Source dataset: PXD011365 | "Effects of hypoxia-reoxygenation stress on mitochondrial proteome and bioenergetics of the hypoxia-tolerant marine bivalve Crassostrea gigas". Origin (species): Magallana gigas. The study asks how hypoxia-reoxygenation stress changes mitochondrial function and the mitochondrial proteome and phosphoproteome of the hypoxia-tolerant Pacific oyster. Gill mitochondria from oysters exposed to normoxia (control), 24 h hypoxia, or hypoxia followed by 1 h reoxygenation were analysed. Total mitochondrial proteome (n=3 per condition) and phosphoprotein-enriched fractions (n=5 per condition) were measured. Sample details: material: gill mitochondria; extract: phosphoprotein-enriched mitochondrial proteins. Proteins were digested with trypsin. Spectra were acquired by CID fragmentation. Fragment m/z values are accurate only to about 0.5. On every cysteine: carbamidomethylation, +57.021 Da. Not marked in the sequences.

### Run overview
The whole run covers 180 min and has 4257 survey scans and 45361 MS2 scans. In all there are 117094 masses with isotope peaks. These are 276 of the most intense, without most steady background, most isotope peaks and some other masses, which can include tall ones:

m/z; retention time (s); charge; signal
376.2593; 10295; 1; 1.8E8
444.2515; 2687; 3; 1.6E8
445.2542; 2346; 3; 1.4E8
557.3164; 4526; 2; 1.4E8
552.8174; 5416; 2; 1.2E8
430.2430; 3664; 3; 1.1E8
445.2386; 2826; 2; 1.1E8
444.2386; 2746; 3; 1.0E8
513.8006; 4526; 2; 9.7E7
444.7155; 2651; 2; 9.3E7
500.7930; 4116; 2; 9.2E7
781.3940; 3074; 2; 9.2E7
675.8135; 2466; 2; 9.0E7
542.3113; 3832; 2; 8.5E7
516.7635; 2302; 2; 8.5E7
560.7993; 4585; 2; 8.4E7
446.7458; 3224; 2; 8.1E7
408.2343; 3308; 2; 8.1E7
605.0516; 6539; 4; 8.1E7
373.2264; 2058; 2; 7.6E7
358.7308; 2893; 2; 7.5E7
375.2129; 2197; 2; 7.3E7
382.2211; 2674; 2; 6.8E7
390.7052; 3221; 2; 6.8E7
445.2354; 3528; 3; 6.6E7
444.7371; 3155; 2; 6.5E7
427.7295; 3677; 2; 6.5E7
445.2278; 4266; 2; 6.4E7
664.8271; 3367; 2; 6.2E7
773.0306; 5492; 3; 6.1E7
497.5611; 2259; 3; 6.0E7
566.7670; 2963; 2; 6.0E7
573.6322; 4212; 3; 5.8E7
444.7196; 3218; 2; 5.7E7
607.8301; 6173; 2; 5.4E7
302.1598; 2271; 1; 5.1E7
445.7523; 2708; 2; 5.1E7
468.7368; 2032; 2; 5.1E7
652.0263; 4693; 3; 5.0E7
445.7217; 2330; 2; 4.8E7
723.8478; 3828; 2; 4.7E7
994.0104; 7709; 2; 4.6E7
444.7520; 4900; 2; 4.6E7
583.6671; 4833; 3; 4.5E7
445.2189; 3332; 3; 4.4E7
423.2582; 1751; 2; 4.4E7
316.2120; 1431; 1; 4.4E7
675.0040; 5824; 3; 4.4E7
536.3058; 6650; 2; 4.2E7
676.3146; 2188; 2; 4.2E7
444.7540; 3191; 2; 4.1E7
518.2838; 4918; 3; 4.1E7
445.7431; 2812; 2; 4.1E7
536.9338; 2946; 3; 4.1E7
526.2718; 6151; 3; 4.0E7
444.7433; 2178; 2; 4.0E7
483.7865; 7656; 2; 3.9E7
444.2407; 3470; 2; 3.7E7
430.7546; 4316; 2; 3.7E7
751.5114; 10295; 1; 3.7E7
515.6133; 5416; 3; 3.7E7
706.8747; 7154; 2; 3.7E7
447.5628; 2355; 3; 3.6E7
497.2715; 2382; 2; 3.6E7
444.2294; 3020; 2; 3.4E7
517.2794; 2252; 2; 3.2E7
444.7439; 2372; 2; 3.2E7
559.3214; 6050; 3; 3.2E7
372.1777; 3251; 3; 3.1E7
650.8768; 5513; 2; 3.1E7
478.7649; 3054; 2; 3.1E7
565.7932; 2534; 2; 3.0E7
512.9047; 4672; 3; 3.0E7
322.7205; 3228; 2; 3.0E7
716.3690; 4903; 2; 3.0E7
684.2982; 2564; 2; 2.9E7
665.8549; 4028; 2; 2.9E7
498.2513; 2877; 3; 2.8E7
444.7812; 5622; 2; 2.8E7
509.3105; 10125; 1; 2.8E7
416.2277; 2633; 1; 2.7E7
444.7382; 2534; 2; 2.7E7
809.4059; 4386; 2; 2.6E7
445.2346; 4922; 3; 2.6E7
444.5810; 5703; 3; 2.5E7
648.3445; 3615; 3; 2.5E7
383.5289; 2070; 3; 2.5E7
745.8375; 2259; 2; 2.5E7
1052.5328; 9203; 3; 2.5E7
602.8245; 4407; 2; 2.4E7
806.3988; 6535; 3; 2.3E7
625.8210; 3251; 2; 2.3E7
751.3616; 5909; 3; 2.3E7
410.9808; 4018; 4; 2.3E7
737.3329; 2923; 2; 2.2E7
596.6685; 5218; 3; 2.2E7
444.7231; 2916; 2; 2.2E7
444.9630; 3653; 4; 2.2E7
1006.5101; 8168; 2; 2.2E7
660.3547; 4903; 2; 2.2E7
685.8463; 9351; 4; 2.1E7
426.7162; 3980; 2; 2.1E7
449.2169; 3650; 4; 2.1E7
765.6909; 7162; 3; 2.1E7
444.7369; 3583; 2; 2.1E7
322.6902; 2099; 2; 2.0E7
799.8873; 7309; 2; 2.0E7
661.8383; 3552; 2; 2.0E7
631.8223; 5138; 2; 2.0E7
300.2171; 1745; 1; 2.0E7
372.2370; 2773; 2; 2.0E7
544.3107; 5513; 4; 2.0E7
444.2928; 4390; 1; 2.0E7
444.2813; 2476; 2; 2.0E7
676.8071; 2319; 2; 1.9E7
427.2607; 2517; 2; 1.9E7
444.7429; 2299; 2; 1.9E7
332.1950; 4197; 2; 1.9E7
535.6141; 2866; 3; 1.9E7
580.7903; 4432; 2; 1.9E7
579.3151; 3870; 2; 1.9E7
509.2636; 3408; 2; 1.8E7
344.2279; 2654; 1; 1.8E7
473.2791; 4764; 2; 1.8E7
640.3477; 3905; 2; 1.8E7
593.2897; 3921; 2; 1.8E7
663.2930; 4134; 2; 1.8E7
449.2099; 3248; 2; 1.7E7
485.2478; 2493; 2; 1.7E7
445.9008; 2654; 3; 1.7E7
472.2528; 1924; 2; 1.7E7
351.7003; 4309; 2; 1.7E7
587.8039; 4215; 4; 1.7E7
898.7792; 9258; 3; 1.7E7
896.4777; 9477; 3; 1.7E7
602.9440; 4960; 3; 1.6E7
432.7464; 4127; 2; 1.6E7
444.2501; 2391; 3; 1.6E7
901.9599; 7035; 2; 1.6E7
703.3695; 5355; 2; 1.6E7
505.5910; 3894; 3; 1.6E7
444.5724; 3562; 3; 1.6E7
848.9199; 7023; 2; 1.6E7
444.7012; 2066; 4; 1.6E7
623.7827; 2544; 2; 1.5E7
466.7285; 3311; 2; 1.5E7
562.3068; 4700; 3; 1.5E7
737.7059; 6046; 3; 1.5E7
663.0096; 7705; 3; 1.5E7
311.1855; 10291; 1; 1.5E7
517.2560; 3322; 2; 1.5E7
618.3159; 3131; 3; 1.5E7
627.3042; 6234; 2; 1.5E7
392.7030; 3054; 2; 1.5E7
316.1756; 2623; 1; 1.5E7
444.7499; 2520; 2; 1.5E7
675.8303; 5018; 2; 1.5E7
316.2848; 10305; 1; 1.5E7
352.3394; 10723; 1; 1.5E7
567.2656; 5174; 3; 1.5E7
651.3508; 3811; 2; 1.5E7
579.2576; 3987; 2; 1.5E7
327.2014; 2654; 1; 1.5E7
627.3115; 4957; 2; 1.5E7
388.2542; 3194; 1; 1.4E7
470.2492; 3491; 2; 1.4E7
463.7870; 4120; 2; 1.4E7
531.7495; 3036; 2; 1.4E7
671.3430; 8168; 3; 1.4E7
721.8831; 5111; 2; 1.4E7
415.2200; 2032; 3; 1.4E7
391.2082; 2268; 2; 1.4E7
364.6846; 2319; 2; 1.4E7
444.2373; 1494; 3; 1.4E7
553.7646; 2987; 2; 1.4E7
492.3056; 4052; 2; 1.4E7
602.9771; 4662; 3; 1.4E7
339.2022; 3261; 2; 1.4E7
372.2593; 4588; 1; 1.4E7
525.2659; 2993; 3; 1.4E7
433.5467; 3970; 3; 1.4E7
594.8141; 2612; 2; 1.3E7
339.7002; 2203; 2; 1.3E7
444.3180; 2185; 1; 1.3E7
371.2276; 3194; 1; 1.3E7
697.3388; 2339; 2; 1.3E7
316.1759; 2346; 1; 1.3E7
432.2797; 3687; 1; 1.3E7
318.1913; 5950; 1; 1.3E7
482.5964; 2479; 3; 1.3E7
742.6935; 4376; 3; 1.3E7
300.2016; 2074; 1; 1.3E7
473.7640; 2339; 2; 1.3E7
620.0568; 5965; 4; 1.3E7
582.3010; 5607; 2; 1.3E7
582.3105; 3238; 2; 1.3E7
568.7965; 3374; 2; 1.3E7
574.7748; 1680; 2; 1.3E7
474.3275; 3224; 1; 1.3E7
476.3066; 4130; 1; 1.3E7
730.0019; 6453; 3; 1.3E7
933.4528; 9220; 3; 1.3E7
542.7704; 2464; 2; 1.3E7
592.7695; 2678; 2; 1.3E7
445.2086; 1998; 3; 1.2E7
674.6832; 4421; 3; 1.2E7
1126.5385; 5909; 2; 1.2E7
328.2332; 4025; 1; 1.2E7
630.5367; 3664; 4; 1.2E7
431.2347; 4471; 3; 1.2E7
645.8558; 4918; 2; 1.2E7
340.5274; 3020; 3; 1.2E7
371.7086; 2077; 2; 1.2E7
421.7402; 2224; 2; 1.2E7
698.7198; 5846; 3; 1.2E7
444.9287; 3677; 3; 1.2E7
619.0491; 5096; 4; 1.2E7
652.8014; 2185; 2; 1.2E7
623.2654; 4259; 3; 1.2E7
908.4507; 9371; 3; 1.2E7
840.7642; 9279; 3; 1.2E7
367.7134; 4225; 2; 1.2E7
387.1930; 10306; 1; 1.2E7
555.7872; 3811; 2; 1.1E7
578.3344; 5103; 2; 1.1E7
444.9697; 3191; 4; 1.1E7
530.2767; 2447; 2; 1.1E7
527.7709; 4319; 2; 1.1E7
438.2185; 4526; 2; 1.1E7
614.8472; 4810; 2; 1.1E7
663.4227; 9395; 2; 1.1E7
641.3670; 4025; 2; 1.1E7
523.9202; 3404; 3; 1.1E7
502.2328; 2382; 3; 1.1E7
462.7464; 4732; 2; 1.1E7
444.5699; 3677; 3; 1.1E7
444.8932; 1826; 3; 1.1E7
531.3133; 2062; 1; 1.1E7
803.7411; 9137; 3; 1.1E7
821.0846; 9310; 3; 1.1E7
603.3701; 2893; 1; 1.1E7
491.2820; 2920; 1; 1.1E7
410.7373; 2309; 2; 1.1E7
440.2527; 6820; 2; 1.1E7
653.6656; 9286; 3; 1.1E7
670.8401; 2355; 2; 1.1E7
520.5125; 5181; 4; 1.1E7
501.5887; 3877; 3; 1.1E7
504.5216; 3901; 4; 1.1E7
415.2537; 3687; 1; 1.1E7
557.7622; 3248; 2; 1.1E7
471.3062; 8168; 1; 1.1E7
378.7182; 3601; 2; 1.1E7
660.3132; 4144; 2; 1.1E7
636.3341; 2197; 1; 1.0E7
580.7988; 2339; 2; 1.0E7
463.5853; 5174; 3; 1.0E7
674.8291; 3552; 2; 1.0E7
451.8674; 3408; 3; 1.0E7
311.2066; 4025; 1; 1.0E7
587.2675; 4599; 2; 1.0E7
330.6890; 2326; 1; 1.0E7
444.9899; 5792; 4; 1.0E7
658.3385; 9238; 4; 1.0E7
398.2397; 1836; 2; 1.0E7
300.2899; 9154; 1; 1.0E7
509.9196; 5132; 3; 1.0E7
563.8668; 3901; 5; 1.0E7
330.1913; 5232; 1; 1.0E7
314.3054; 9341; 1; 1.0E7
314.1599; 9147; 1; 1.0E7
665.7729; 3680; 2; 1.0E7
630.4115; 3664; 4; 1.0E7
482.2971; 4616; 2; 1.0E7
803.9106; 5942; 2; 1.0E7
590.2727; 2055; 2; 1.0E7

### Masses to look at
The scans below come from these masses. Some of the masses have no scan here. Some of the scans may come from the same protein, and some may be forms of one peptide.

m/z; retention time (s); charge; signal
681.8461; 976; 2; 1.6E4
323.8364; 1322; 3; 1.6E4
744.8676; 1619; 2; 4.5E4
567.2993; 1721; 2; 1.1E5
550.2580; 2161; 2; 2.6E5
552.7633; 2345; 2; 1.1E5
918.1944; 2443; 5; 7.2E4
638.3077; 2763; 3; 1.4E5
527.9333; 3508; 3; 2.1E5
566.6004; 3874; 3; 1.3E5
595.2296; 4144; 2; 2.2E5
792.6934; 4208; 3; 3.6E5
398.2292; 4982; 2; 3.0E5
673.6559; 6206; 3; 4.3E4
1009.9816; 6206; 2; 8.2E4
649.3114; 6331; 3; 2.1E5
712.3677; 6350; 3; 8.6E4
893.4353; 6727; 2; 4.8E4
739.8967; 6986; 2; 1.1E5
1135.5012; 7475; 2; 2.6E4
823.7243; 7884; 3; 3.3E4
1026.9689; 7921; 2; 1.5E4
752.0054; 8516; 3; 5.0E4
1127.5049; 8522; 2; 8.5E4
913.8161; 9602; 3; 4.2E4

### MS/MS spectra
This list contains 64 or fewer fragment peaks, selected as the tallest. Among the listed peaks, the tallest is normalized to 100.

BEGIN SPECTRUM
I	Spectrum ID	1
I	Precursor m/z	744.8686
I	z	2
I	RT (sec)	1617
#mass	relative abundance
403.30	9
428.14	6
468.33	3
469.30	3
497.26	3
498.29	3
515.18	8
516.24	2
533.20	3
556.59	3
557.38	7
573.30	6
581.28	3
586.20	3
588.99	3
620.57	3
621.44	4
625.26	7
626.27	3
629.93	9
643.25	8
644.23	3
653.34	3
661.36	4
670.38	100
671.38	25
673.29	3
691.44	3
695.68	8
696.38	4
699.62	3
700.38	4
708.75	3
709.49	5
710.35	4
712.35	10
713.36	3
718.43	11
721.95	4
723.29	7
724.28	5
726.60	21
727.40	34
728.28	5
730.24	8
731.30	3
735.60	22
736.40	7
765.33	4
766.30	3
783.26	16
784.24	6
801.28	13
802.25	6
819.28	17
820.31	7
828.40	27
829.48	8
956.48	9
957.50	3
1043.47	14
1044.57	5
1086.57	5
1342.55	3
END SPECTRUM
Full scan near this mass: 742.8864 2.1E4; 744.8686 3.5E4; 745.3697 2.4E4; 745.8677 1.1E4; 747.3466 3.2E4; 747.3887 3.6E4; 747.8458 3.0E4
Call: ETSQSQSAPGLNAAK
Posterior probability: 99%
Protein: Septin-7 (CGI_10003886, K1PCA0, Magallana gigas)
Peak identities:
m/z 403.30: y(4)
m/z 428.14: b(4)-H2O
m/z 498.29: y(5)-H2O
m/z 515.18: b(5)-H2O
m/z 533.20: b(5)
m/z 573.30: y(6)
m/z 629.93: y(13)(2+)
m/z 643.25: b(6)-H2O
m/z 653.34: y(7)-NH3
m/z 661.36: b(6)
m/z 670.38: y(7)
m/z 671.38: y(7) isotope
m/z 730.24: b(7)-H2O
m/z 735.60: p-H2O(2+)
m/z 801.28: b(8)-H2O
m/z 819.28: b(8)
m/z 820.31: b(8) isotope
m/z 828.40: y(9)
m/z 829.48: y(9) isotope
m/z 956.48: y(10)
m/z 957.50: y(10) isotope
m/z 1043.47: y(11)
m/z 1044.57: y(11) isotope
m/z 1086.57: b(11)
m/z 1342.55: b(14)

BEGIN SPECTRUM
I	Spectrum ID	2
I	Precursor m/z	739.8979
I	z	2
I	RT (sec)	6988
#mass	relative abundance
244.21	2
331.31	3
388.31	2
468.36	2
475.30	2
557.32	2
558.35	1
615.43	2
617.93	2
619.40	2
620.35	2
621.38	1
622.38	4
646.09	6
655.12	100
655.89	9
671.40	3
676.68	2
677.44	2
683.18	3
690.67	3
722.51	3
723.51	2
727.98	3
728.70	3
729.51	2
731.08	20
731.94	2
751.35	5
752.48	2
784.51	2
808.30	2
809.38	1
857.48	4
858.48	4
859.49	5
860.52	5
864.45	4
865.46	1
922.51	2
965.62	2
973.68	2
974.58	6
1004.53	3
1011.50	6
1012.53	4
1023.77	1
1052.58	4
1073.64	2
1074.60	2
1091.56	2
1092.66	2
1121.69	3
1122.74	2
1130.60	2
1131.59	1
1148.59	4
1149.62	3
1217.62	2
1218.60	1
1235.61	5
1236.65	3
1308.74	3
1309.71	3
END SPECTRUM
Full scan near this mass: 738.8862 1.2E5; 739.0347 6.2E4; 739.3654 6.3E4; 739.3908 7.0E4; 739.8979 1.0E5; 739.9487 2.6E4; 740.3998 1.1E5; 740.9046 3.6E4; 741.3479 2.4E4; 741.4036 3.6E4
Call: VAPSLFLEFSGSPK
Posterior probability: 99%
Protein: D-lactate dehydrogenase (cytochrome) (A0A8W8JWI1, Magallana gigas)
Peak identities:
m/z 244.21: y(2)
m/z 331.31: y(3)
m/z 475.30: y(5)
m/z 615.43: b(6)
m/z 622.38: y(6)
m/z 655.12: y(12)(2+)
m/z 731.08: p-H2O(2+)
m/z 751.35: y(7)
m/z 752.48: y(7) isotope
m/z 857.48: b(8)
m/z 864.45: y(8)
m/z 865.46: y(8) isotope
m/z 1004.53: b(9)
m/z 1011.50: y(9)
m/z 1012.53: y(9) isotope
m/z 1091.56: b(10)
m/z 1148.59: b(11)
m/z 1149.62: b(11) isotope
m/z 1235.61: b(12)
m/z 1236.65: b(12) isotope
m/z 1308.74: y(12)
m/z 1309.71: y(12) isotope

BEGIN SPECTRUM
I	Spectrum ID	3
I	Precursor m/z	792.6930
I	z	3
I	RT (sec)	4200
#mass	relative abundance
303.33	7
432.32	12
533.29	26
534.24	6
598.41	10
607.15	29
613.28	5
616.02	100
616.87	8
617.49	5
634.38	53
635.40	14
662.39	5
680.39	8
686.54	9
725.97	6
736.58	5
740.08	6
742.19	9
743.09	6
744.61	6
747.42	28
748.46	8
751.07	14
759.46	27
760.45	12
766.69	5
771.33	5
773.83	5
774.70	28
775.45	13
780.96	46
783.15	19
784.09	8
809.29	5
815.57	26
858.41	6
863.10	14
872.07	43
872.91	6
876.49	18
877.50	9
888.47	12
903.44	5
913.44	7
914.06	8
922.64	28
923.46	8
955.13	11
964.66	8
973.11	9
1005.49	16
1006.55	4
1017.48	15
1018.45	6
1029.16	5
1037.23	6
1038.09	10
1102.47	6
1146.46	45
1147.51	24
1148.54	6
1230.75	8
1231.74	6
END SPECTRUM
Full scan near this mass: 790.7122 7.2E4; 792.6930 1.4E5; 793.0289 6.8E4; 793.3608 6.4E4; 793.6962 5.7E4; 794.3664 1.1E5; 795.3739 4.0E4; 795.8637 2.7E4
Call: DKTGEDIEEEPQEELTTEQR
Posterior probability: 99%
Protein: Protein sel-1-like protein 1 (A0A8W8I965, Magallana gigas)
Peak identities:
m/z 303.33: y(2)
m/z 432.32: y(3)
m/z 533.29: y(4)
m/z 534.24: y(4) isotope
m/z 613.28: b(11)-H2O(2+)
m/z 616.02: y(10)(2+)
m/z 634.38: y(5)
m/z 635.40: y(5) isotope
m/z 680.39: y(11)(2+)
m/z 686.54: b(12)(2+)
m/z 747.42: y(6)
m/z 748.46: y(6) isotope
m/z 751.07: b(13)(2+)
m/z 759.46: b(7)
m/z 760.45: b(7) isotope
m/z 815.57: b(14)(2+)
m/z 858.41: y(7)-H2O
m/z 863.10: b(15)-H2O(2+)
m/z 872.07: b(15)(2+)
m/z 876.49: y(7)
m/z 877.50: y(7) isotope
m/z 888.47: b(8)
m/z 913.44: b(16)-H2O(2+)
m/z 922.64: b(16)(2+)
m/z 973.11: b(17)(2+)
m/z 1005.49: y(8)
m/z 1006.55: y(8) isotope
m/z 1017.48: b(9)
m/z 1018.45: b(9) isotope
m/z 1146.46: b(10)
m/z 1147.51: b(10) isotope
m/z 1230.75: y(10)
m/z 1231.74: y(10) isotope

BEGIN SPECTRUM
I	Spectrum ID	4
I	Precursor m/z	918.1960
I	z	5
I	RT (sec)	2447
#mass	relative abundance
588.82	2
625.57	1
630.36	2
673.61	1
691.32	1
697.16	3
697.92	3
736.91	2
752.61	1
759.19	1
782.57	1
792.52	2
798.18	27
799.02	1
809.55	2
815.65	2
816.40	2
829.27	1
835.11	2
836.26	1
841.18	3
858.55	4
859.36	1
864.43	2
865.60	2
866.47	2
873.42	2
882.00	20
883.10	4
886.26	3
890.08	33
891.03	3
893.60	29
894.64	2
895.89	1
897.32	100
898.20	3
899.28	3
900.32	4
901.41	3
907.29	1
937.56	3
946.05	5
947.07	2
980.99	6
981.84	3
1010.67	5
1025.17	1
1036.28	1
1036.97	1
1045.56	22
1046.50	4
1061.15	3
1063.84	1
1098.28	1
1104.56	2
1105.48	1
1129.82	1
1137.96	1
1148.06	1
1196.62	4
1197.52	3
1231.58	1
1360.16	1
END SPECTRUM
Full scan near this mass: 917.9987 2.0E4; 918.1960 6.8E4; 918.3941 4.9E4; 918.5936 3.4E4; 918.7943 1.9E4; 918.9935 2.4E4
Call: none found

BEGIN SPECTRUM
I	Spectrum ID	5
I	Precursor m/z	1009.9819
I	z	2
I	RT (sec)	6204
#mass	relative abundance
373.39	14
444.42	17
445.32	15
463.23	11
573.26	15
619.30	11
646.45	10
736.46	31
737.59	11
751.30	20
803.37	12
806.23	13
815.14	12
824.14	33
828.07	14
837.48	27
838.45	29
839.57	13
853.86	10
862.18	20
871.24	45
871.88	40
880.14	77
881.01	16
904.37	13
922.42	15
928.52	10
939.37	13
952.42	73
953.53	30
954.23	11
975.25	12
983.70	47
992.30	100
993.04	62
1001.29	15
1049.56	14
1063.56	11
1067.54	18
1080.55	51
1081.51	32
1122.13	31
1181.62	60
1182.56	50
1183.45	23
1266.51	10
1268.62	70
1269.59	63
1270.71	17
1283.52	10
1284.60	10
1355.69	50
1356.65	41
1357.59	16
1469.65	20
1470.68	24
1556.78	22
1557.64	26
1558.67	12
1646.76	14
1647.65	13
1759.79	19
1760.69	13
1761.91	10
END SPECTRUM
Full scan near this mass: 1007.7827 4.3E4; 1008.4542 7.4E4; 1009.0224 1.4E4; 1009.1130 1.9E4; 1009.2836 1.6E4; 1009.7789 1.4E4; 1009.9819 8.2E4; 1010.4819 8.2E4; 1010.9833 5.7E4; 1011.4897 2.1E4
Call: FLSDSNSSTQDTYEALIK
Posterior probability: 99%
Protein: 5'-AMP-activated protein kinase subunit beta-1 (CGI_10025389, K1R1Z4, Magallana gigas)
Peak identities:
m/z 373.39: y(3)
m/z 444.42: y(4)
m/z 463.23: b(4)
m/z 573.26: y(5)
m/z 646.45: b(6)-H2O
m/z 736.46: y(6)
m/z 737.59: y(6) isotope
m/z 751.30: b(7)
m/z 837.48: y(7)
m/z 838.45: b(8)
m/z 839.57: b(8) isotope
m/z 880.14: y(16)(2+)
m/z 922.42: b(9)-NH3
m/z 939.37: b(9)
m/z 952.42: y(8)
m/z 953.53: y(8) isotope
m/z 1001.29: p-H2O(2+)
m/z 1049.56: b(10)-H2O
m/z 1063.56: y(9)-NH3
m/z 1067.54: b(10)
m/z 1080.55: y(9)
m/z 1081.51: y(9) isotope
m/z 1181.62: y(10)
m/z 1266.51: b(12)-NH3
m/z 1268.62: y(11)
m/z 1269.59: y(11) isotope
m/z 1283.52: b(12)
m/z 1284.60: b(12) isotope
m/z 1355.69: y(12)
m/z 1356.65: y(12) isotope
m/z 1469.65: y(13)
m/z 1556.78: y(14)
m/z 1557.64: b(14)-H2O
m/z 1646.76: b(15)
m/z 1647.65: b(15) isotope
m/z 1759.79: b(16)
m/z 1760.69: b(16) isotope

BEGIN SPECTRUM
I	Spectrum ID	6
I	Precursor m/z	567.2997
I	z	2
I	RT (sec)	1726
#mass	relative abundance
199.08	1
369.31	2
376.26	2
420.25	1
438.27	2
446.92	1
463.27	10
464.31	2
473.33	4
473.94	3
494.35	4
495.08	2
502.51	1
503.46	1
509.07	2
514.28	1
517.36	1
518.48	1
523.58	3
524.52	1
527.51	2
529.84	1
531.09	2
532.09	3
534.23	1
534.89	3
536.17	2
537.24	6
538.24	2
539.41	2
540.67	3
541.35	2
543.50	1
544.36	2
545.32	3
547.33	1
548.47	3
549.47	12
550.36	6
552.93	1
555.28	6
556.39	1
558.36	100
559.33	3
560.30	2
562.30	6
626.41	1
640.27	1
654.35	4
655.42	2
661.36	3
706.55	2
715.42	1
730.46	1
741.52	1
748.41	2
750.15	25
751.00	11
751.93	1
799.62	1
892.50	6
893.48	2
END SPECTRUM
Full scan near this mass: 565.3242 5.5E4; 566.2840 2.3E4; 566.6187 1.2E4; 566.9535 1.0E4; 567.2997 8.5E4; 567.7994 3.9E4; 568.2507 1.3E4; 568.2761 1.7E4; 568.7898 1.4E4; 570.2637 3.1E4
Call: QIGSSVVSNSR
Posterior probability: 99%
Protein: Low-density lipoprotein receptor-related protein 4 (A0A8W8JX72, Magallana gigas)
Peak identities:
m/z 369.31: b(4)-NH3
m/z 463.27: y(4)
m/z 464.31: y(4) isotope
m/z 473.33: b(5)
m/z 545.32: y(5)-NH3
m/z 555.28: b(6)-NH3
m/z 556.39: b(6)-NH3 isotope
m/z 558.36: p-H2O(2+)
m/z 562.30: y(5)
m/z 654.35: b(7)-NH3
m/z 655.42: b(7)-NH3 isotope
m/z 661.36: y(6)
m/z 748.41: y(7)
m/z 892.50: y(9)
m/z 893.48: y(9) isotope

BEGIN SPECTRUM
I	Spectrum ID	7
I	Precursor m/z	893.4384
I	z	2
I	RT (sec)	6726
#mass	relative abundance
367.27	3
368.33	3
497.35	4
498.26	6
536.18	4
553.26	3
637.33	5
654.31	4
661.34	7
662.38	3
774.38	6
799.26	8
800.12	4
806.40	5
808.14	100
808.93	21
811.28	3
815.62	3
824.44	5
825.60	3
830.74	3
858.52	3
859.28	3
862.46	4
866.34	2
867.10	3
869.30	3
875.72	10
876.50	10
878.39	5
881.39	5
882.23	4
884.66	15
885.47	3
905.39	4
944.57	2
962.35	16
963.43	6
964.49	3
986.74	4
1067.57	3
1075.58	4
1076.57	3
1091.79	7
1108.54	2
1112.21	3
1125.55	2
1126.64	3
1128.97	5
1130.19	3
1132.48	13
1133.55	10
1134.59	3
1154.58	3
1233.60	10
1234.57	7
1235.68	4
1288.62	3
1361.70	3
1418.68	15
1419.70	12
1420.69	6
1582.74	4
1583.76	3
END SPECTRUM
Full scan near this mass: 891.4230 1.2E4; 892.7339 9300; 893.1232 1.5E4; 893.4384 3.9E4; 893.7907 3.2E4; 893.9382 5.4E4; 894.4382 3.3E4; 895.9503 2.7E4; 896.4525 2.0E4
Call: GNPVGQTGLGMLYMYGK
Posterior probability: 99%
Protein: Protein sel-1-like protein 1 (A0A8W8I965, Magallana gigas)
Peak identities:
m/z 367.27: y(3)
m/z 498.26: y(4)
m/z 536.18: b(6)-NH3
m/z 553.26: b(6)
m/z 637.33: b(7)-NH3
m/z 654.31: b(7)
m/z 661.34: y(5)
m/z 662.38: y(5) isotope
m/z 774.38: y(6)
m/z 806.40: b(9)-H2O
m/z 808.14: y(15)(2+)
m/z 824.44: b(9)
m/z 825.60: b(9) isotope
m/z 881.39: b(10)
m/z 884.66: p-H2O(2+)
m/z 905.39: y(7)
m/z 962.35: y(8)
m/z 963.43: y(8) isotope
m/z 1075.58: y(9)
m/z 1076.57: y(9) isotope
m/z 1108.54: b(12)-NH3
m/z 1125.55: b(12)
m/z 1132.48: y(10)
m/z 1133.55: y(10) isotope
m/z 1233.60: y(11)
m/z 1234.57: y(11) isotope
m/z 1288.62: b(13)
m/z 1361.70: y(12)
m/z 1418.68: y(13)
m/z 1419.70: b(14)
m/z 1420.69: b(14) isotope
m/z 1582.74: b(15)
m/z 1583.76: b(15) isotope

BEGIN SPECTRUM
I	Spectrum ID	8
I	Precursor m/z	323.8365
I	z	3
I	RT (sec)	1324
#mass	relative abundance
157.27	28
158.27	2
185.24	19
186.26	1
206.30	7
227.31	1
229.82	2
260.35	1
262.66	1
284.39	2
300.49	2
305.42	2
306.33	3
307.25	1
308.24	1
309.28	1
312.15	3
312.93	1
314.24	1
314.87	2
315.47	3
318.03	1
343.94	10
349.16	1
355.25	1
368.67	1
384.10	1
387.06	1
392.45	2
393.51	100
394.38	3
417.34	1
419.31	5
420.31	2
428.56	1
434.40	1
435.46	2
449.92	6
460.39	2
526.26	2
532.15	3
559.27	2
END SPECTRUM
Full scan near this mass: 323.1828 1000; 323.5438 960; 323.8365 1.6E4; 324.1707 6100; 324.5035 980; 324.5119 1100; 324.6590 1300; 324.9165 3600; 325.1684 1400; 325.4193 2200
Call: AIVCDVHR
Posterior probability: 99%
Protein: Uncharacterized protein (A0A8W8JXV5, Magallana gigas)
Peak identities:
m/z 185.24: b(2)
m/z 206.30: y(3)(2+)
m/z 312.15: y(2)
m/z 343.94: y(5)(2+)
m/z 393.51: y(6)(2+)
m/z 449.92: y(7)(2+)

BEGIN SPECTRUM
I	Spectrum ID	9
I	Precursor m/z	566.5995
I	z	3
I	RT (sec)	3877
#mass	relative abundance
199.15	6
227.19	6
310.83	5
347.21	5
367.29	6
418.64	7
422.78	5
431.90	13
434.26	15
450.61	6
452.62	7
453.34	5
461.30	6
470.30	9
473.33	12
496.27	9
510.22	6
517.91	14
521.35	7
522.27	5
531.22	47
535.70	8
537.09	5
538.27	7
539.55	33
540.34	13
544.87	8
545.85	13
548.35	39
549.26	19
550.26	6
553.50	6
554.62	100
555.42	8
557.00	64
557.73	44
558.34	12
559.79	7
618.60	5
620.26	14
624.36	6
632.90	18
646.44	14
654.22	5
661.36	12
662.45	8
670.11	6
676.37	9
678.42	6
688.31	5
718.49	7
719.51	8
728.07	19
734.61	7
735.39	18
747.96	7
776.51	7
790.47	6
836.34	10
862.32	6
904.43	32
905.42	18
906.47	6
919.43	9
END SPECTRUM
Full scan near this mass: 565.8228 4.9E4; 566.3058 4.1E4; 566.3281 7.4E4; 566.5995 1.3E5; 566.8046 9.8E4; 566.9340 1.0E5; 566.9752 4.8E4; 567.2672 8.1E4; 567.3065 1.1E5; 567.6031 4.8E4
Call: KGTVNNFTTDWSDGR
Posterior probability: 90%
Protein: Calponin-homology (CH) domain-containing protein (A0A8W8IQJ7, Magallana gigas)
Peak identities:
m/z 347.21: y(3)
m/z 418.64: y(7)(2+)
m/z 431.90: b(8)(2+)
m/z 434.26: y(4)
m/z 473.33: b(9)-H2O(2+)
m/z 531.22: b(10)-H2O(2+) or b(10)-NH3(2+)
m/z 539.55: b(10)(2+)
m/z 620.26: y(5)
m/z 632.90: b(11)(2+)
m/z 676.37: b(12)(2+)
m/z 735.39: y(6)
m/z 836.34: y(7)
m/z 862.32: b(8)

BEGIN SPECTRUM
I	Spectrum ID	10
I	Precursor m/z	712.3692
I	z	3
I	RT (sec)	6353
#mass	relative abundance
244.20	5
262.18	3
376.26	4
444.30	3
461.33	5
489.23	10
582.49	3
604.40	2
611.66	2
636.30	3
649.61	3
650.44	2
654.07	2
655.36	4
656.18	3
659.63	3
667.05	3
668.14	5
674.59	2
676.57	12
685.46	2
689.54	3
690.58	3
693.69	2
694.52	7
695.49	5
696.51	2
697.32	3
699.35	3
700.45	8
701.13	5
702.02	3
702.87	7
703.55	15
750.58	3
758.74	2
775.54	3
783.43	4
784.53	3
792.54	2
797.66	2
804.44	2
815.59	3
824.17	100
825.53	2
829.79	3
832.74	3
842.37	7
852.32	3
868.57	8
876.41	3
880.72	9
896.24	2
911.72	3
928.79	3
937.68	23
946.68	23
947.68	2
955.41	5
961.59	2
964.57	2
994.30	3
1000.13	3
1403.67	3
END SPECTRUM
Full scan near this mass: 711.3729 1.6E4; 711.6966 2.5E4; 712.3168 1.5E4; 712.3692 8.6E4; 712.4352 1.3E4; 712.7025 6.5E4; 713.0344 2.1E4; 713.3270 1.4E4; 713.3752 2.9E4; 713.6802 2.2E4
Call: FNNLPVVGSPWHVEVTDPK
Posterior probability: 99%
Protein: Calponin-homology (CH) domain-containing protein (A0A8W8IQJ7, Magallana gigas)
Peak identities:
m/z 262.18: b(2)
m/z 376.26: b(3)
m/z 489.23: b(4)
m/z 604.40: y(10)(2+)
m/z 676.57: y(12)(2+)
m/z 685.46: b(6)
m/z 775.54: y(14)(2+)
m/z 824.17: y(15)(2+)
m/z 880.72: y(16)(2+)
m/z 937.68: y(17)(2+) or b(17)-H2O(2+)
m/z 946.68: b(17)(2+)

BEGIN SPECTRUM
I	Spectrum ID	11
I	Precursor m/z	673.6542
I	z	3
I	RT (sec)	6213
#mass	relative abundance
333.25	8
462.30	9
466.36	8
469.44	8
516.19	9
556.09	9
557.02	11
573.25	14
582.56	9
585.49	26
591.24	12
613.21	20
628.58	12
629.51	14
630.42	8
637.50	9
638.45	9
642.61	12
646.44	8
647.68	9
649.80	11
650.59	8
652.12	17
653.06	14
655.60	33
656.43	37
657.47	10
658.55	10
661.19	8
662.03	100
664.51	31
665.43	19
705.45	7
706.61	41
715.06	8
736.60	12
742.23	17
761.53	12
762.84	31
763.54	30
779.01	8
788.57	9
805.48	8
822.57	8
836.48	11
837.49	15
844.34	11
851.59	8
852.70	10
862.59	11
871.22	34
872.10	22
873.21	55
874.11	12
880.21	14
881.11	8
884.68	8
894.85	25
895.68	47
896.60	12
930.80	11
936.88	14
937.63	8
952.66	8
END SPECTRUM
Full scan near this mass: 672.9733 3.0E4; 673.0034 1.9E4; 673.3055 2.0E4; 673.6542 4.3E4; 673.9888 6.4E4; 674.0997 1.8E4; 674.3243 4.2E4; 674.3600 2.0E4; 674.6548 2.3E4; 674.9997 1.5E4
Same neutral mass as scan 5, at another charge and at about the same time. The peaks in common include that scan's y(5), y(6), y(7) and y(8).
Call: FLSDSNSSTQDTYEALIK
Posterior probability: 90%
Protein: 5'-AMP-activated protein kinase subunit beta-1 (CGI_10025389, K1R1Z4, Magallana gigas)
Peak identities:
m/z 573.25: y(5)
m/z 591.24: y(10)(2+)
m/z 642.61: b(12)(2+)
m/z 664.51: b(6)
m/z 715.06: b(13)-H2O(2+)
m/z 736.60: y(6)
m/z 779.01: y(14)(2+)
m/z 788.57: b(14)(2+)
m/z 836.48: y(15)(2+)
m/z 837.49: y(7)
m/z 880.21: y(16)(2+) or b(16)(2+)
m/z 936.88: b(17)(2+) or y(17)(2+)
m/z 952.66: y(8)

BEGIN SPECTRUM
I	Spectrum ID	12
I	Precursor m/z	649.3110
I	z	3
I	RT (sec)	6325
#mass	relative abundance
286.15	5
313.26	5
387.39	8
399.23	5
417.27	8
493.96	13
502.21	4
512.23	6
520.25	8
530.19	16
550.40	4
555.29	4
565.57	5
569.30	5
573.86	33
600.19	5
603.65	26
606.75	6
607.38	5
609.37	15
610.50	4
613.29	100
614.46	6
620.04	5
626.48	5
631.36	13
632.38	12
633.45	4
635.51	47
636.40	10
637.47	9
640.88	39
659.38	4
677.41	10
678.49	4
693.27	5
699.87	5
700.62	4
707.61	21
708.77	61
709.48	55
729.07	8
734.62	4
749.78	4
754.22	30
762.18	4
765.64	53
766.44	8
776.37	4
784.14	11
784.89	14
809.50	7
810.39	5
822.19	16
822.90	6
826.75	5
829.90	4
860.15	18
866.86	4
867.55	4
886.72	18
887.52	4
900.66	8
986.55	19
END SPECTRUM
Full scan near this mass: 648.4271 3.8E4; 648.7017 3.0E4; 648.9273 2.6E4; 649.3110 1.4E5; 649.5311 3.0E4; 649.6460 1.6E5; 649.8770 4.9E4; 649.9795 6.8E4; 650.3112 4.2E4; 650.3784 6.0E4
Call: SSELLFGKDCTVEDAFK
Posterior probability: 99%
Protein: EF-hand domain-containing protein (A0A8W8MDN1, Magallana gigas)
Peak identities:
m/z 286.15: b(3)-H2O
m/z 417.27: b(4)
m/z 530.19: b(5)
m/z 569.30: b(10)(2+)
m/z 609.37: y(5)
m/z 610.50: y(5) isotope
m/z 620.04: b(11)(2+)
m/z 635.51: y(11)(2+)
m/z 659.38: b(6)-H2O
m/z 677.41: b(6)
m/z 678.49: b(6) isotope
m/z 708.77: y(12)(2+)
m/z 765.64: y(13)(2+)
m/z 809.50: y(7)
m/z 822.19: y(14)(2+)
m/z 886.72: y(15)(2+)
m/z 900.66: b(16)(2+)

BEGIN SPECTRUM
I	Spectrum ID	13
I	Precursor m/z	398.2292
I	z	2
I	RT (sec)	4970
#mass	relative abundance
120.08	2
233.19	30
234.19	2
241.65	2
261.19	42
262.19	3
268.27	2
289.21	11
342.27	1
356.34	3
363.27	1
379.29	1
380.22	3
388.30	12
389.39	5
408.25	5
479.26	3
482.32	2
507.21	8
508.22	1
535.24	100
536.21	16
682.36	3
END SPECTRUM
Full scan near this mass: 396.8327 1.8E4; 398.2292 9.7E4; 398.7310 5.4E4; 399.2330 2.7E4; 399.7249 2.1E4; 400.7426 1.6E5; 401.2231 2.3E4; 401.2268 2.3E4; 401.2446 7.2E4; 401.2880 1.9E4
Call: LFFVGGR
Posterior probability: 99%
Protein: Large neutral amino acids transporter small subunit 2 (CGI_10026750, K1RCM5, Magallana gigas)
Peak identities:
m/z 120.08: Imm-F
m/z 233.19: a(2)
m/z 261.19: b(2)
m/z 268.27: y(5)(2+)
m/z 289.21: y(3)
m/z 380.22: a(3)
m/z 388.30: y(4)
m/z 408.25: b(3)
m/z 479.26: a(4)
m/z 507.21: b(4)
m/z 508.22: b(4) isotope
m/z 535.24: y(5)
m/z 536.21: y(5) isotope
m/z 682.36: y(6)

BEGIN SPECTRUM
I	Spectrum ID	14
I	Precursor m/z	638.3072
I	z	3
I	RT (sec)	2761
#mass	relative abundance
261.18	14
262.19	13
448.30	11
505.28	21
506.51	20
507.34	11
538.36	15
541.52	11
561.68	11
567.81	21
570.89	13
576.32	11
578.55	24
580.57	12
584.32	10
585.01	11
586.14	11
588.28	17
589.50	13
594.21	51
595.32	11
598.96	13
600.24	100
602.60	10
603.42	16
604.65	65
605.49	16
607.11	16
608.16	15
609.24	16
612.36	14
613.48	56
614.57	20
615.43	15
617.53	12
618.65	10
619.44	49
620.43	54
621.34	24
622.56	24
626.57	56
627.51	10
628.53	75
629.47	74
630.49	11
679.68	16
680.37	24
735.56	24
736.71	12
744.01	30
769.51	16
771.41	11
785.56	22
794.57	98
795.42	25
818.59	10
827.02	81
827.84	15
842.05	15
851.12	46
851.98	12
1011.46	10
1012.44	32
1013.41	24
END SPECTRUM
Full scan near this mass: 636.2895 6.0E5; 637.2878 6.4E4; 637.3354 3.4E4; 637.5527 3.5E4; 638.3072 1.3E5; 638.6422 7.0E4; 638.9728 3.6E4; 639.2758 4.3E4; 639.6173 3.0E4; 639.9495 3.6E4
Call: DPLTQMAEEKKEHDNK
Posterior probability: 99%
Protein: Septin-7 (CGI_10003886, K1PCA0, Magallana gigas)
Peak identities:
m/z 261.18: y(2)
m/z 600.24: y(15)(3+)
m/z 744.01: y(12)(2+)
m/z 769.51: b(13)(2+)
m/z 794.57: y(13)(2+)
m/z 827.02: b(14)(2+)
m/z 851.12: y(14)(2+)

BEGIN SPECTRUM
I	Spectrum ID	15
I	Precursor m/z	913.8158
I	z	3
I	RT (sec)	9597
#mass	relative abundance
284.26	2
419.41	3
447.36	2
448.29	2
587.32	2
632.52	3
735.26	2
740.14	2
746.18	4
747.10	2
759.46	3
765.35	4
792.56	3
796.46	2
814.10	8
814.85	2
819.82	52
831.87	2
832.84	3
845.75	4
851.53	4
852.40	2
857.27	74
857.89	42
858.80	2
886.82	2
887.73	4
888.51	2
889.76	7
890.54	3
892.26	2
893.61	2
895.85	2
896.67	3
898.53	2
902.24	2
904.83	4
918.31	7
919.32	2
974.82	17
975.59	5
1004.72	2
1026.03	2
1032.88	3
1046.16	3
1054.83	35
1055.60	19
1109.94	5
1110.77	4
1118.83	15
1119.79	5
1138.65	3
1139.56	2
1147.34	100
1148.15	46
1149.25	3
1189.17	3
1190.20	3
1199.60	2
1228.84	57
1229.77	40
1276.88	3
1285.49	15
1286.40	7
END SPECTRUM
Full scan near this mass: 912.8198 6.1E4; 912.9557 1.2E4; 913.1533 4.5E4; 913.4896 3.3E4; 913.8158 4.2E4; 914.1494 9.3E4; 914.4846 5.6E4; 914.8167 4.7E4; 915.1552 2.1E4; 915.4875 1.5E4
Call: AVLYGQCIGDAIGLLTEFLTKEEAK
Posterior probability: 90%
Protein: Uncharacterized protein (A0A8W8JXV5, Magallana gigas)
Peak identities:
m/z 284.26: b(3)
m/z 632.52: b(6)
m/z 792.56: b(7)
m/z 819.82: y(22)(3+)
m/z 857.27: y(23)(3+)
m/z 889.76: y(16)(2+)
m/z 974.82: y(18)(2+)
m/z 1054.83: y(19)(2+)
m/z 1118.83: y(20)(2+)
m/z 1147.34: y(21)(2+)
m/z 1228.84: y(22)(2+)
m/z 1285.49: y(23)(2+)

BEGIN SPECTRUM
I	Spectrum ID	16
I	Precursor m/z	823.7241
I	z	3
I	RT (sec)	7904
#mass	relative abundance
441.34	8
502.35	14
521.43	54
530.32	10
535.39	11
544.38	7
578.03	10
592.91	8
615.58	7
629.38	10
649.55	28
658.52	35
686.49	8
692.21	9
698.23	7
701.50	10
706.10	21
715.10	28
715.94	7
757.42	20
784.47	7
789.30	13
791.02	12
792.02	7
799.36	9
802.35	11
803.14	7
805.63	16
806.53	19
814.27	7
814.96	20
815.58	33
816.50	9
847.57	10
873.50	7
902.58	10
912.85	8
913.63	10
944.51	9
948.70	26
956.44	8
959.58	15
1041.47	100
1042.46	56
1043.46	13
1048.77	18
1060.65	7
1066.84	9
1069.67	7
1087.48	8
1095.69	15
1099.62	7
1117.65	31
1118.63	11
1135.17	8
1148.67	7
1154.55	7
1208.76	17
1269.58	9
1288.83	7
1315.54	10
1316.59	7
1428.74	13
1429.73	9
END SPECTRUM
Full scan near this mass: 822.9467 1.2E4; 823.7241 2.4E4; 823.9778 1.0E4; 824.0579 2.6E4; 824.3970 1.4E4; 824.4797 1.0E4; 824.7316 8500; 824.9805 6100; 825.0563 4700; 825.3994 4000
Call: SSHDGEFLTIIDLPEGEYQYR
Posterior probability: 90%
Protein: 5'-AMP-activated protein kinase subunit beta-1 (CGI_10025389, K1R1Z4, Magallana gigas)
Peak identities:
m/z 521.43: y(8)(2+)
m/z 535.39: b(10)-H2O(2+)
m/z 544.38: b(10)(2+)
m/z 578.03: y(9)(2+)
m/z 629.38: y(4)
m/z 649.55: b(12)-H2O(2+)
m/z 658.52: b(12)(2+)
m/z 692.21: y(11)(2+)
m/z 706.10: b(13)-H2O(2+)
m/z 715.10: b(13)(2+)
m/z 799.36: y(13)(2+)
m/z 815.58: y(6)
m/z 816.50: y(6) isotope
m/z 847.57: b(16)-H2O(2+)
m/z 873.50: b(8)
m/z 944.51: y(7)
m/z 956.44: b(9)-H2O
m/z 1041.47: y(8)
m/z 1042.46: y(8) isotope
m/z 1066.84: b(19)(2+)
m/z 1087.48: b(10)
m/z 1154.55: y(9)
m/z 1269.58: y(10)
m/z 1315.54: b(12)
m/z 1316.59: b(12) isotope
m/z 1428.74: b(13)
m/z 1429.73: b(13) isotope

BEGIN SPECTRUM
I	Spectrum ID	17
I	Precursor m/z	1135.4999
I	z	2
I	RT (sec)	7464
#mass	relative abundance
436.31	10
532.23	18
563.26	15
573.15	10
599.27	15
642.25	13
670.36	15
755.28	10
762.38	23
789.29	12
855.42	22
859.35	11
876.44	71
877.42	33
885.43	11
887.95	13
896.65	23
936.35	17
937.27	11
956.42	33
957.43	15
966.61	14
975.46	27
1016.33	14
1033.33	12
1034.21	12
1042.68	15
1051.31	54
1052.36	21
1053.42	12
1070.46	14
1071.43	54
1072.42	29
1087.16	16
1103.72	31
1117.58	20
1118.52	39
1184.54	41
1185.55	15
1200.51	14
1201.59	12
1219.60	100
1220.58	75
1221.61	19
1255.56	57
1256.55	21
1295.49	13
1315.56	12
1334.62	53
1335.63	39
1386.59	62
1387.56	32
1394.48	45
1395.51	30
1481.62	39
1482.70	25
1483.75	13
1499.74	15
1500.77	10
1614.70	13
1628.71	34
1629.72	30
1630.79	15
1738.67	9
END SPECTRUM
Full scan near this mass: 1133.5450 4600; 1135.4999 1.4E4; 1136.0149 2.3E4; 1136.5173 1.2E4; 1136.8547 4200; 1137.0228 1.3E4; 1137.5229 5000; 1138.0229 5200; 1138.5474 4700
Call: GEYEYFM[Oxidation]DPFVNTETNIGK
Posterior probability: 99%
Protein: Large neutral amino acids transporter small subunit 2 (CGI_10026750, K1RCM5, Magallana gigas)
Peak identities:
m/z 532.23: y(5)
m/z 642.25: b(5)
m/z 762.38: y(7)
m/z 789.29: b(6)
m/z 859.35: y(8)-NH3
m/z 876.44: y(8)
m/z 877.42: y(8) isotope
m/z 896.65: y(15)(2+)
m/z 936.35: b(7)
m/z 937.27: b(7) isotope
m/z 975.46: y(9)
m/z 1033.33: b(8)-H2O
m/z 1042.68: y(17)(2+)
m/z 1051.31: b(8)
m/z 1052.36: b(8) isotope
m/z 1219.60: y(11)
m/z 1220.58: y(11) isotope
m/z 1295.49: b(10)
m/z 1334.62: y(12)
m/z 1335.63: y(12) isotope
m/z 1394.48: b(11)
m/z 1395.51: b(11) isotope
m/z 1481.62: y(13)
m/z 1482.70: y(13) isotope
m/z 1628.71: y(14)
m/z 1629.72: y(14) isotope
m/z 1738.67: b(14)

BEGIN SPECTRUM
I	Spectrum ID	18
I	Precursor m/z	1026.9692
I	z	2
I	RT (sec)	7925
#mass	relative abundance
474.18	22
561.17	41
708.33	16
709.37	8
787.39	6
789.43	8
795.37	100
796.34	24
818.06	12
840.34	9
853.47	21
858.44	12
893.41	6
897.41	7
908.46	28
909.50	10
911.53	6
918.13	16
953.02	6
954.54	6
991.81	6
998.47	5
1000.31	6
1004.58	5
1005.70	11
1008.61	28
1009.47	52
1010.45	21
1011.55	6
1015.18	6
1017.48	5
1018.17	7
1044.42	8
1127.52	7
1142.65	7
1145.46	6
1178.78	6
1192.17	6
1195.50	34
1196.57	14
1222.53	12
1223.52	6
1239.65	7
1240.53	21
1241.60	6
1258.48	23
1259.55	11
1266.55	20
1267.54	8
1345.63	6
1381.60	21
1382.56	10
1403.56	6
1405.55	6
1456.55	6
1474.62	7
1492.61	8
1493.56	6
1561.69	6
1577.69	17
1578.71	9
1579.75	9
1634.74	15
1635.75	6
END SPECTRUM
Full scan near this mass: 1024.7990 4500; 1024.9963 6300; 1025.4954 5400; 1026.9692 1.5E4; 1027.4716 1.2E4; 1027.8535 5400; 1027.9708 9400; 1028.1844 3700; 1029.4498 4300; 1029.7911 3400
Call: SMEAGPVDAWTISFSPDSR
Posterior probability: 99%
Protein: WD repeat-containing protein 61 (CGI_10011710, K1PB30, Magallana gigas)
Peak identities:
m/z 474.18: y(4)
m/z 561.17: y(5)
m/z 708.33: y(6)
m/z 709.37: y(6) isotope
m/z 787.39: b(8)
m/z 789.43: y(14)(2+)
m/z 795.37: y(7)
m/z 796.34: y(7) isotope
m/z 818.06: y(15)(2+)
m/z 840.34: b(9)-H2O
m/z 853.47: y(16)(2+)
m/z 858.44: b(9)
m/z 908.46: y(8)
m/z 909.50: y(8) isotope
m/z 918.13: y(17)(2+)
m/z 1009.47: y(9)
m/z 1010.45: y(9) isotope
m/z 1044.42: b(10)
m/z 1127.52: b(11)-H2O
m/z 1145.46: b(11)
m/z 1195.50: y(10)
m/z 1196.57: y(10) isotope
m/z 1240.53: b(12)-H2O
m/z 1241.60: b(12)-H2O isotope
m/z 1258.48: b(12)
m/z 1259.55: b(12) isotope
m/z 1266.55: y(11)
m/z 1267.54: y(11) isotope
m/z 1345.63: b(13)
m/z 1381.60: y(12)
m/z 1382.56: y(12) isotope
m/z 1474.62: b(14)-H2O
m/z 1492.61: b(14)
m/z 1493.56: b(14) isotope
m/z 1561.69: b(15)-H2O
m/z 1577.69: y(14)
m/z 1578.71: y(14) isotope
m/z 1634.74: y(15)
m/z 1635.75: y(15) isotope

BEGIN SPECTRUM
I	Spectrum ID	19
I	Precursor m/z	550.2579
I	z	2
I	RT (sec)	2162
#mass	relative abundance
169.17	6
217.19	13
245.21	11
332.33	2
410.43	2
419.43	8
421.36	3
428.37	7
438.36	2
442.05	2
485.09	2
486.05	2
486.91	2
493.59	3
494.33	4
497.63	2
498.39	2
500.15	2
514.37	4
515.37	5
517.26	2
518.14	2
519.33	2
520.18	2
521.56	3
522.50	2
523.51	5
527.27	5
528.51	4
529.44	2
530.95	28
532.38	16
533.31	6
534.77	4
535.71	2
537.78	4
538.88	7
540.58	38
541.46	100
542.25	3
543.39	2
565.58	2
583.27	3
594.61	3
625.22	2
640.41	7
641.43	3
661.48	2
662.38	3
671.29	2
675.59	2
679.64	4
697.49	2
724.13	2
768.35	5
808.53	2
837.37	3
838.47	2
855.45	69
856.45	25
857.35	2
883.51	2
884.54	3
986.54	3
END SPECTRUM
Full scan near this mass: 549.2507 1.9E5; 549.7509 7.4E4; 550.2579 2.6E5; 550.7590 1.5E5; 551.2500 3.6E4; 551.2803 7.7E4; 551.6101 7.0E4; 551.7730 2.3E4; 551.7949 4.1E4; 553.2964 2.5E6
Call: IMSQSDGSFK
Posterior probability: 98%
Protein: Calponin-homology (CH) domain-containing protein (A0A8W8IQJ7, Magallana gigas)
Peak identities:
m/z 217.19: a(2)
m/z 245.21: b(2)
m/z 421.36: y(4)-NH3
m/z 438.36: y(4)
m/z 519.33: a(5)
m/z 541.46: p-H2O(2+)
m/z 640.41: y(6)
m/z 641.43: y(6) isotope
m/z 662.38: b(6)
m/z 768.35: y(7)
m/z 837.37: y(8)-H2O
m/z 855.45: y(8)
m/z 856.45: y(8) isotope
m/z 986.54: y(9)

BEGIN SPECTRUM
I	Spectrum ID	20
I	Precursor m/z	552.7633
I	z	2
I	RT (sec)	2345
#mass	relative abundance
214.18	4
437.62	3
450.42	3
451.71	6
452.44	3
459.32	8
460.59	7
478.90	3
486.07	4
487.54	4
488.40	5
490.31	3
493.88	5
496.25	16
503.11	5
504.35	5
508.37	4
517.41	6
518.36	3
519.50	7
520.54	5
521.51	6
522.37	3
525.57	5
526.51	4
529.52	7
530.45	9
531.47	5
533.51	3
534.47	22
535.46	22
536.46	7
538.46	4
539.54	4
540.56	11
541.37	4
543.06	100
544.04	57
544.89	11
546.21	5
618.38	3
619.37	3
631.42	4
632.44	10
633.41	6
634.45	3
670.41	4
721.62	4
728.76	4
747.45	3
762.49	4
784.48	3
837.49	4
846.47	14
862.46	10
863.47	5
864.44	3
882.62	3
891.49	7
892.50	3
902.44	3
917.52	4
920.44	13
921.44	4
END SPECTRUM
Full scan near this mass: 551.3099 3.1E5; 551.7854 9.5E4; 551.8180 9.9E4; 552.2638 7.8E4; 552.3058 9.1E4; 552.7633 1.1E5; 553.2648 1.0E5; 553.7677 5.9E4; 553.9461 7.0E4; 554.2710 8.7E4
Call: unknown

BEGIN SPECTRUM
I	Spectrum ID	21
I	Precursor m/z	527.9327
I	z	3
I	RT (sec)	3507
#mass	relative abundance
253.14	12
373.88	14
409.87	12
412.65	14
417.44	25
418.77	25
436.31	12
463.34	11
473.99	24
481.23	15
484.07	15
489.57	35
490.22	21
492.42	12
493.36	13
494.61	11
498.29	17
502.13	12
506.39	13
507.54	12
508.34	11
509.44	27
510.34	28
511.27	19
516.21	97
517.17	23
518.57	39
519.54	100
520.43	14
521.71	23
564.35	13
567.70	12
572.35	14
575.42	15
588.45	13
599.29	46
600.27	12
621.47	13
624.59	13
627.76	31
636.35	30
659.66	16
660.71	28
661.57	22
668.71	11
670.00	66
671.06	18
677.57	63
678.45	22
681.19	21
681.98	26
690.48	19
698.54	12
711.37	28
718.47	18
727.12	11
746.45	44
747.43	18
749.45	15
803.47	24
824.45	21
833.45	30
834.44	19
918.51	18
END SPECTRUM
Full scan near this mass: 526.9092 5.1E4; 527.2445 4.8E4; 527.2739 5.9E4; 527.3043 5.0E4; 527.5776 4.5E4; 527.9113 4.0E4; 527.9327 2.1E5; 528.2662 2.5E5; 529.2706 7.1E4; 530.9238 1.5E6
Call: DKYTQLSFTDHVK
Posterior probability: 99%
Protein: RBR-type E3 ubiquitin transferase (CGI_10010960, K1QZS8, Magallana gigas)
Peak identities:
m/z 373.88: y(6)(2+)
m/z 417.44: y(7)(2+)
m/z 418.77: b(7)(2+)
m/z 473.99: y(8)(2+)
m/z 492.42: b(8)(2+)
m/z 498.29: y(4)
m/z 588.45: y(10)(2+)
m/z 599.29: y(5)
m/z 636.35: b(5)
m/z 670.00: y(11)(2+)
m/z 718.47: b(12)(2+)
m/z 746.45: y(6)
m/z 747.43: y(6) isotope
m/z 749.45: b(6)
m/z 833.45: y(7)
m/z 834.44: y(7) isotope

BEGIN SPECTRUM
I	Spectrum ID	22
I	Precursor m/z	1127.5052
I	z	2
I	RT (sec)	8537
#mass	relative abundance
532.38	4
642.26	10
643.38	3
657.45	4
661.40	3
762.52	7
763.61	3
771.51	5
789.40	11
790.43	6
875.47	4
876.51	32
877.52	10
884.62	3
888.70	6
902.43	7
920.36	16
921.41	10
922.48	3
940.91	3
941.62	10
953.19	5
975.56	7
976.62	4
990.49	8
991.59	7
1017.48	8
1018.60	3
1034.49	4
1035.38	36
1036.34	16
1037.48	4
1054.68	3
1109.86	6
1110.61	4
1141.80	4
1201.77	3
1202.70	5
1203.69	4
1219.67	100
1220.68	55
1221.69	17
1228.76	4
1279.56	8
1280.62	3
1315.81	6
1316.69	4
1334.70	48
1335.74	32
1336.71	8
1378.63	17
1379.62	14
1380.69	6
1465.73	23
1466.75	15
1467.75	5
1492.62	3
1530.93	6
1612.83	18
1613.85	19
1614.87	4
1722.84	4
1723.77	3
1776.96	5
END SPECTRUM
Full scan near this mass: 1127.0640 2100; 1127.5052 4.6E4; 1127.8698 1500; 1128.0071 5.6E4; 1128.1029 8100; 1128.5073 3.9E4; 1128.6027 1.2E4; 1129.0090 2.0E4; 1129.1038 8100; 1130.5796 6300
Compared with scan 17, the neutral mass is about 15.99 Da lighter. The peaks in common include scan 17's b(5), b(6), y(5), y(7), y(8), y(9), y(11) and y(12). Moved by the same mass: that scan's b(7) to 920.36, b(8) to 1035.38, b(10) to 1279.56, b(11) to 1378.63, b(14) to 1722.84.
Call: GEYEYFMDPFVNTETNIGK
Posterior probability: 99%
Protein: Large neutral amino acids transporter small subunit 2 (CGI_10026750, K1RCM5, Magallana gigas)
Peak identities:
m/z 532.38: y(5)
m/z 642.26: b(5)
m/z 661.40: y(6)
m/z 762.52: y(7)
m/z 763.61: y(7) isotope
m/z 789.40: b(6)
m/z 790.43: b(6) isotope
m/z 876.51: y(8)
m/z 877.52: y(8) isotope
m/z 888.70: y(15)(2+)
m/z 902.43: b(7)-H2O
m/z 920.36: b(7)
m/z 921.41: b(7) isotope
m/z 953.19: y(16)(2+)
m/z 975.56: y(9)
m/z 976.62: y(9) isotope
m/z 1017.48: b(8)-H2O
m/z 1018.60: b(8)-H2O isotope
m/z 1034.49: y(17)(2+)
m/z 1035.38: b(8)
m/z 1036.34: b(8) isotope
m/z 1201.77: y(11)-H2O
m/z 1202.70: y(11)-NH3
m/z 1203.69: y(11)-NH3 isotope
m/z 1219.67: y(11)
m/z 1220.68: y(11) isotope
m/z 1279.56: b(10)
m/z 1280.62: b(10) isotope
m/z 1334.70: y(12)
m/z 1335.74: y(12) isotope
m/z 1378.63: b(11)
m/z 1379.62: b(11) isotope
m/z 1465.73: y(13)
m/z 1466.75: y(13) isotope
m/z 1492.62: b(12)
m/z 1612.83: y(14)
m/z 1613.85: y(14) isotope
m/z 1722.84: b(14)
m/z 1723.77: b(14) isotope

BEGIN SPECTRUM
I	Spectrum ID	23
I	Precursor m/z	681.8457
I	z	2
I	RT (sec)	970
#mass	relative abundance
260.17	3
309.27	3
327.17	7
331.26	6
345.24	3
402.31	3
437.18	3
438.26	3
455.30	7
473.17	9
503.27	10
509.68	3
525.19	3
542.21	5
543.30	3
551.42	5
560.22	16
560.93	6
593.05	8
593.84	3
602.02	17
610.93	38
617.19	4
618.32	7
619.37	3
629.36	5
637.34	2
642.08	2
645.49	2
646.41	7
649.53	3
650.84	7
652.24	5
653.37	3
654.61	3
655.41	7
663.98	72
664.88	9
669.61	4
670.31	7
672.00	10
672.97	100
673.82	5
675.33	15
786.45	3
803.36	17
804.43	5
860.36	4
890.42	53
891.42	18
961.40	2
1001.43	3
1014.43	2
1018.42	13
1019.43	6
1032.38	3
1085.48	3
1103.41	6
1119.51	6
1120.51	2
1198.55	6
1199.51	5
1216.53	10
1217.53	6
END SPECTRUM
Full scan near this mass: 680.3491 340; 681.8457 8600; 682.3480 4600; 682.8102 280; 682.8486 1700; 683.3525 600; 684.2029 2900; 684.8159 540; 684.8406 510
Call: AATTQSQGDTAAIK
Posterior probability: 99%
Protein: 5'-AMP-activated protein kinase subunit beta-1 (CGI_10025389, K1R1Z4, Magallana gigas)
Peak identities:
m/z 260.17: y(2)
m/z 327.17: b(4)-H2O
m/z 331.26: y(3)
m/z 345.24: b(4)
m/z 455.30: b(5)-H2O
m/z 473.17: b(5)
m/z 503.27: y(5)
m/z 509.68: y(10)(2+)
m/z 542.21: b(6)-H2O
m/z 560.22: b(6)
m/z 602.02: y(12)-H2O(2+)
m/z 610.93: y(12)(2+)
m/z 618.32: y(6)
m/z 619.37: y(6) isotope
m/z 646.41: y(13)(2+)
m/z 670.31: b(7)-H2O
m/z 672.97: p-H2O(2+)
m/z 675.33: y(7)
m/z 786.45: y(8)-NH3
m/z 803.36: y(8)
m/z 804.43: y(8) isotope
m/z 860.36: b(9)
m/z 890.42: y(9)
m/z 891.42: y(9) isotope
m/z 961.40: b(10)
m/z 1001.43: y(10)-NH3
m/z 1014.43: b(11)-H2O
m/z 1018.42: y(10)
m/z 1019.43: y(10) isotope
m/z 1032.38: b(11)
m/z 1085.48: b(12)-H2O
m/z 1103.41: b(12)
m/z 1119.51: y(11)
m/z 1120.51: y(11) isotope
m/z 1198.55: b(13)-H2O
m/z 1216.53: b(13)
m/z 1217.53: b(13) isotope

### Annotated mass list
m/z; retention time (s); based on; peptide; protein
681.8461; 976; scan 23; AATTQSQGDTAAIK; 5'-AMP-activated protein kinase subunit beta-1 (K1R1Z4)
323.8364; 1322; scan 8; AIVCDVHR; Uncharacterized protein (A0A8W8JXV5)
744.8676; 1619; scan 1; ETSQSQSAPGLNAAK; Septin-7 (K1PCA0)
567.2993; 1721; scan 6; QIGSSVVSNSR; Low-density lipoprotein receptor-related protein 4 (A0A8W8JX72)
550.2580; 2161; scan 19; IMSQSDGSFK; Calponin-homology (CH) domain-containing protein (A0A8W8IQJ7)
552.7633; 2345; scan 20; unknown; -
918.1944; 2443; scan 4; unknown; -
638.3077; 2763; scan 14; DPLTQMAEEKKEHDNK; Septin-7 (K1PCA0)
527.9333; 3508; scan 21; DKYTQLSFTDHVK; RBR-type E3 ubiquitin transferase (K1QZS8)
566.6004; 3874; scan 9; KGTVNNFTTDWSDGR; Calponin-homology (CH) domain-containing protein (A0A8W8IQJ7)
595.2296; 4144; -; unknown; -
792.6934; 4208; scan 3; DKTGEDIEEEPQEELTTEQR; Protein sel-1-like protein 1 (A0A8W8I965)
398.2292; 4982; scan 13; LFFVGGR; Large neutral amino acids transporter small subunit 2 (K1RCM5)
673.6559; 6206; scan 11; FLSDSNSSTQDTYEALIK; 5'-AMP-activated protein kinase subunit beta-1 (K1R1Z4)
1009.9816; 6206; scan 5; FLSDSNSSTQDTYEALIK; 5'-AMP-activated protein kinase subunit beta-1 (K1R1Z4)
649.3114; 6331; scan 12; SSELLFGKDCTVEDAFK; EF-hand domain-containing protein (A0A8W8MDN1)
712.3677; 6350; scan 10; FNNLPVVGSPWHVEVTDPK; Calponin-homology (CH) domain-containing protein (A0A8W8IQJ7)
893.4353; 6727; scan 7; GNPVGQTGLGMLYMYGK; Protein sel-1-like protein 1 (A0A8W8I965)
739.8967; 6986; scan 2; VAPSLFLEFSGSPK; D-lactate dehydrogenase (cytochrome) (A0A8W8JWI1)
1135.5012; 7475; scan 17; GEYEYFM[Oxidation]DPFVNTETNIGK; Large neutral amino acids transporter small subunit 2 (K1RCM5)
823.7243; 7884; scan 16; SSHDGEFLTIIDLPEGEYQYR; 5'-AMP-activated protein kinase subunit beta-1 (K1R1Z4)
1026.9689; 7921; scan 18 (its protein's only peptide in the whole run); SMEAGPVDAWTISFSPDSR; WD repeat-containing protein 61 (K1PB30) (rests on one peptide)
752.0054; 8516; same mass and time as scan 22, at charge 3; GEYEYFMDPFVNTETNIGK; Large neutral amino acids transporter small subunit 2 (K1RCM5)
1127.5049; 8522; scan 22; GEYEYFMDPFVNTETNIGK; Large neutral amino acids transporter small subunit 2 (K1RCM5)
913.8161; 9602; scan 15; AVLYGQCIGDAIGLLTEFLTKEEAK; Uncharacterized protein (A0A8W8JXV5)

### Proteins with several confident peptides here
- Scans 1 and 14: 2 peptides of Septin-7 (CGI_10003886, K1PCA0, Magallana gigas). These scans cover residues 106-120 and 486-501 of its 624 residues.
- Scans 3 and 7: 2 peptides of Protein sel-1-like protein 1 (A0A8W8I965, Magallana gigas). These scans cover residues 50-69 and 333-349 of its 655 residues.
- Scans 5, 11, 16 and 23: 3 peptides of 5'-AMP-activated protein kinase subunit beta-1 (CGI_10025389, K1R1Z4, Magallana gigas). These scans cover residues 29-46, 54-67 and 102-122 of its 269 residues.
- Scans 8 and 15: 2 peptides of Uncharacterized protein (A0A8W8JXV5, Magallana gigas). These scans cover residues 18-42 and 58-65 of its 366 residues.
- Scans 9, 10 and 19: 3 peptides of Calponin-homology (CH) domain-containing protein (A0A8W8IQJ7, Magallana gigas). These scans cover residues 260-274, 782-800 and 1402-1411 of its 1542 residues.
- Scans 13, 17 and 22: 2 peptides of Large neutral amino acids transporter small subunit 2 (CGI_10026750, K1RCM5, Magallana gigas). These scans cover residues 210-228 and 335-341 of its 505 residues.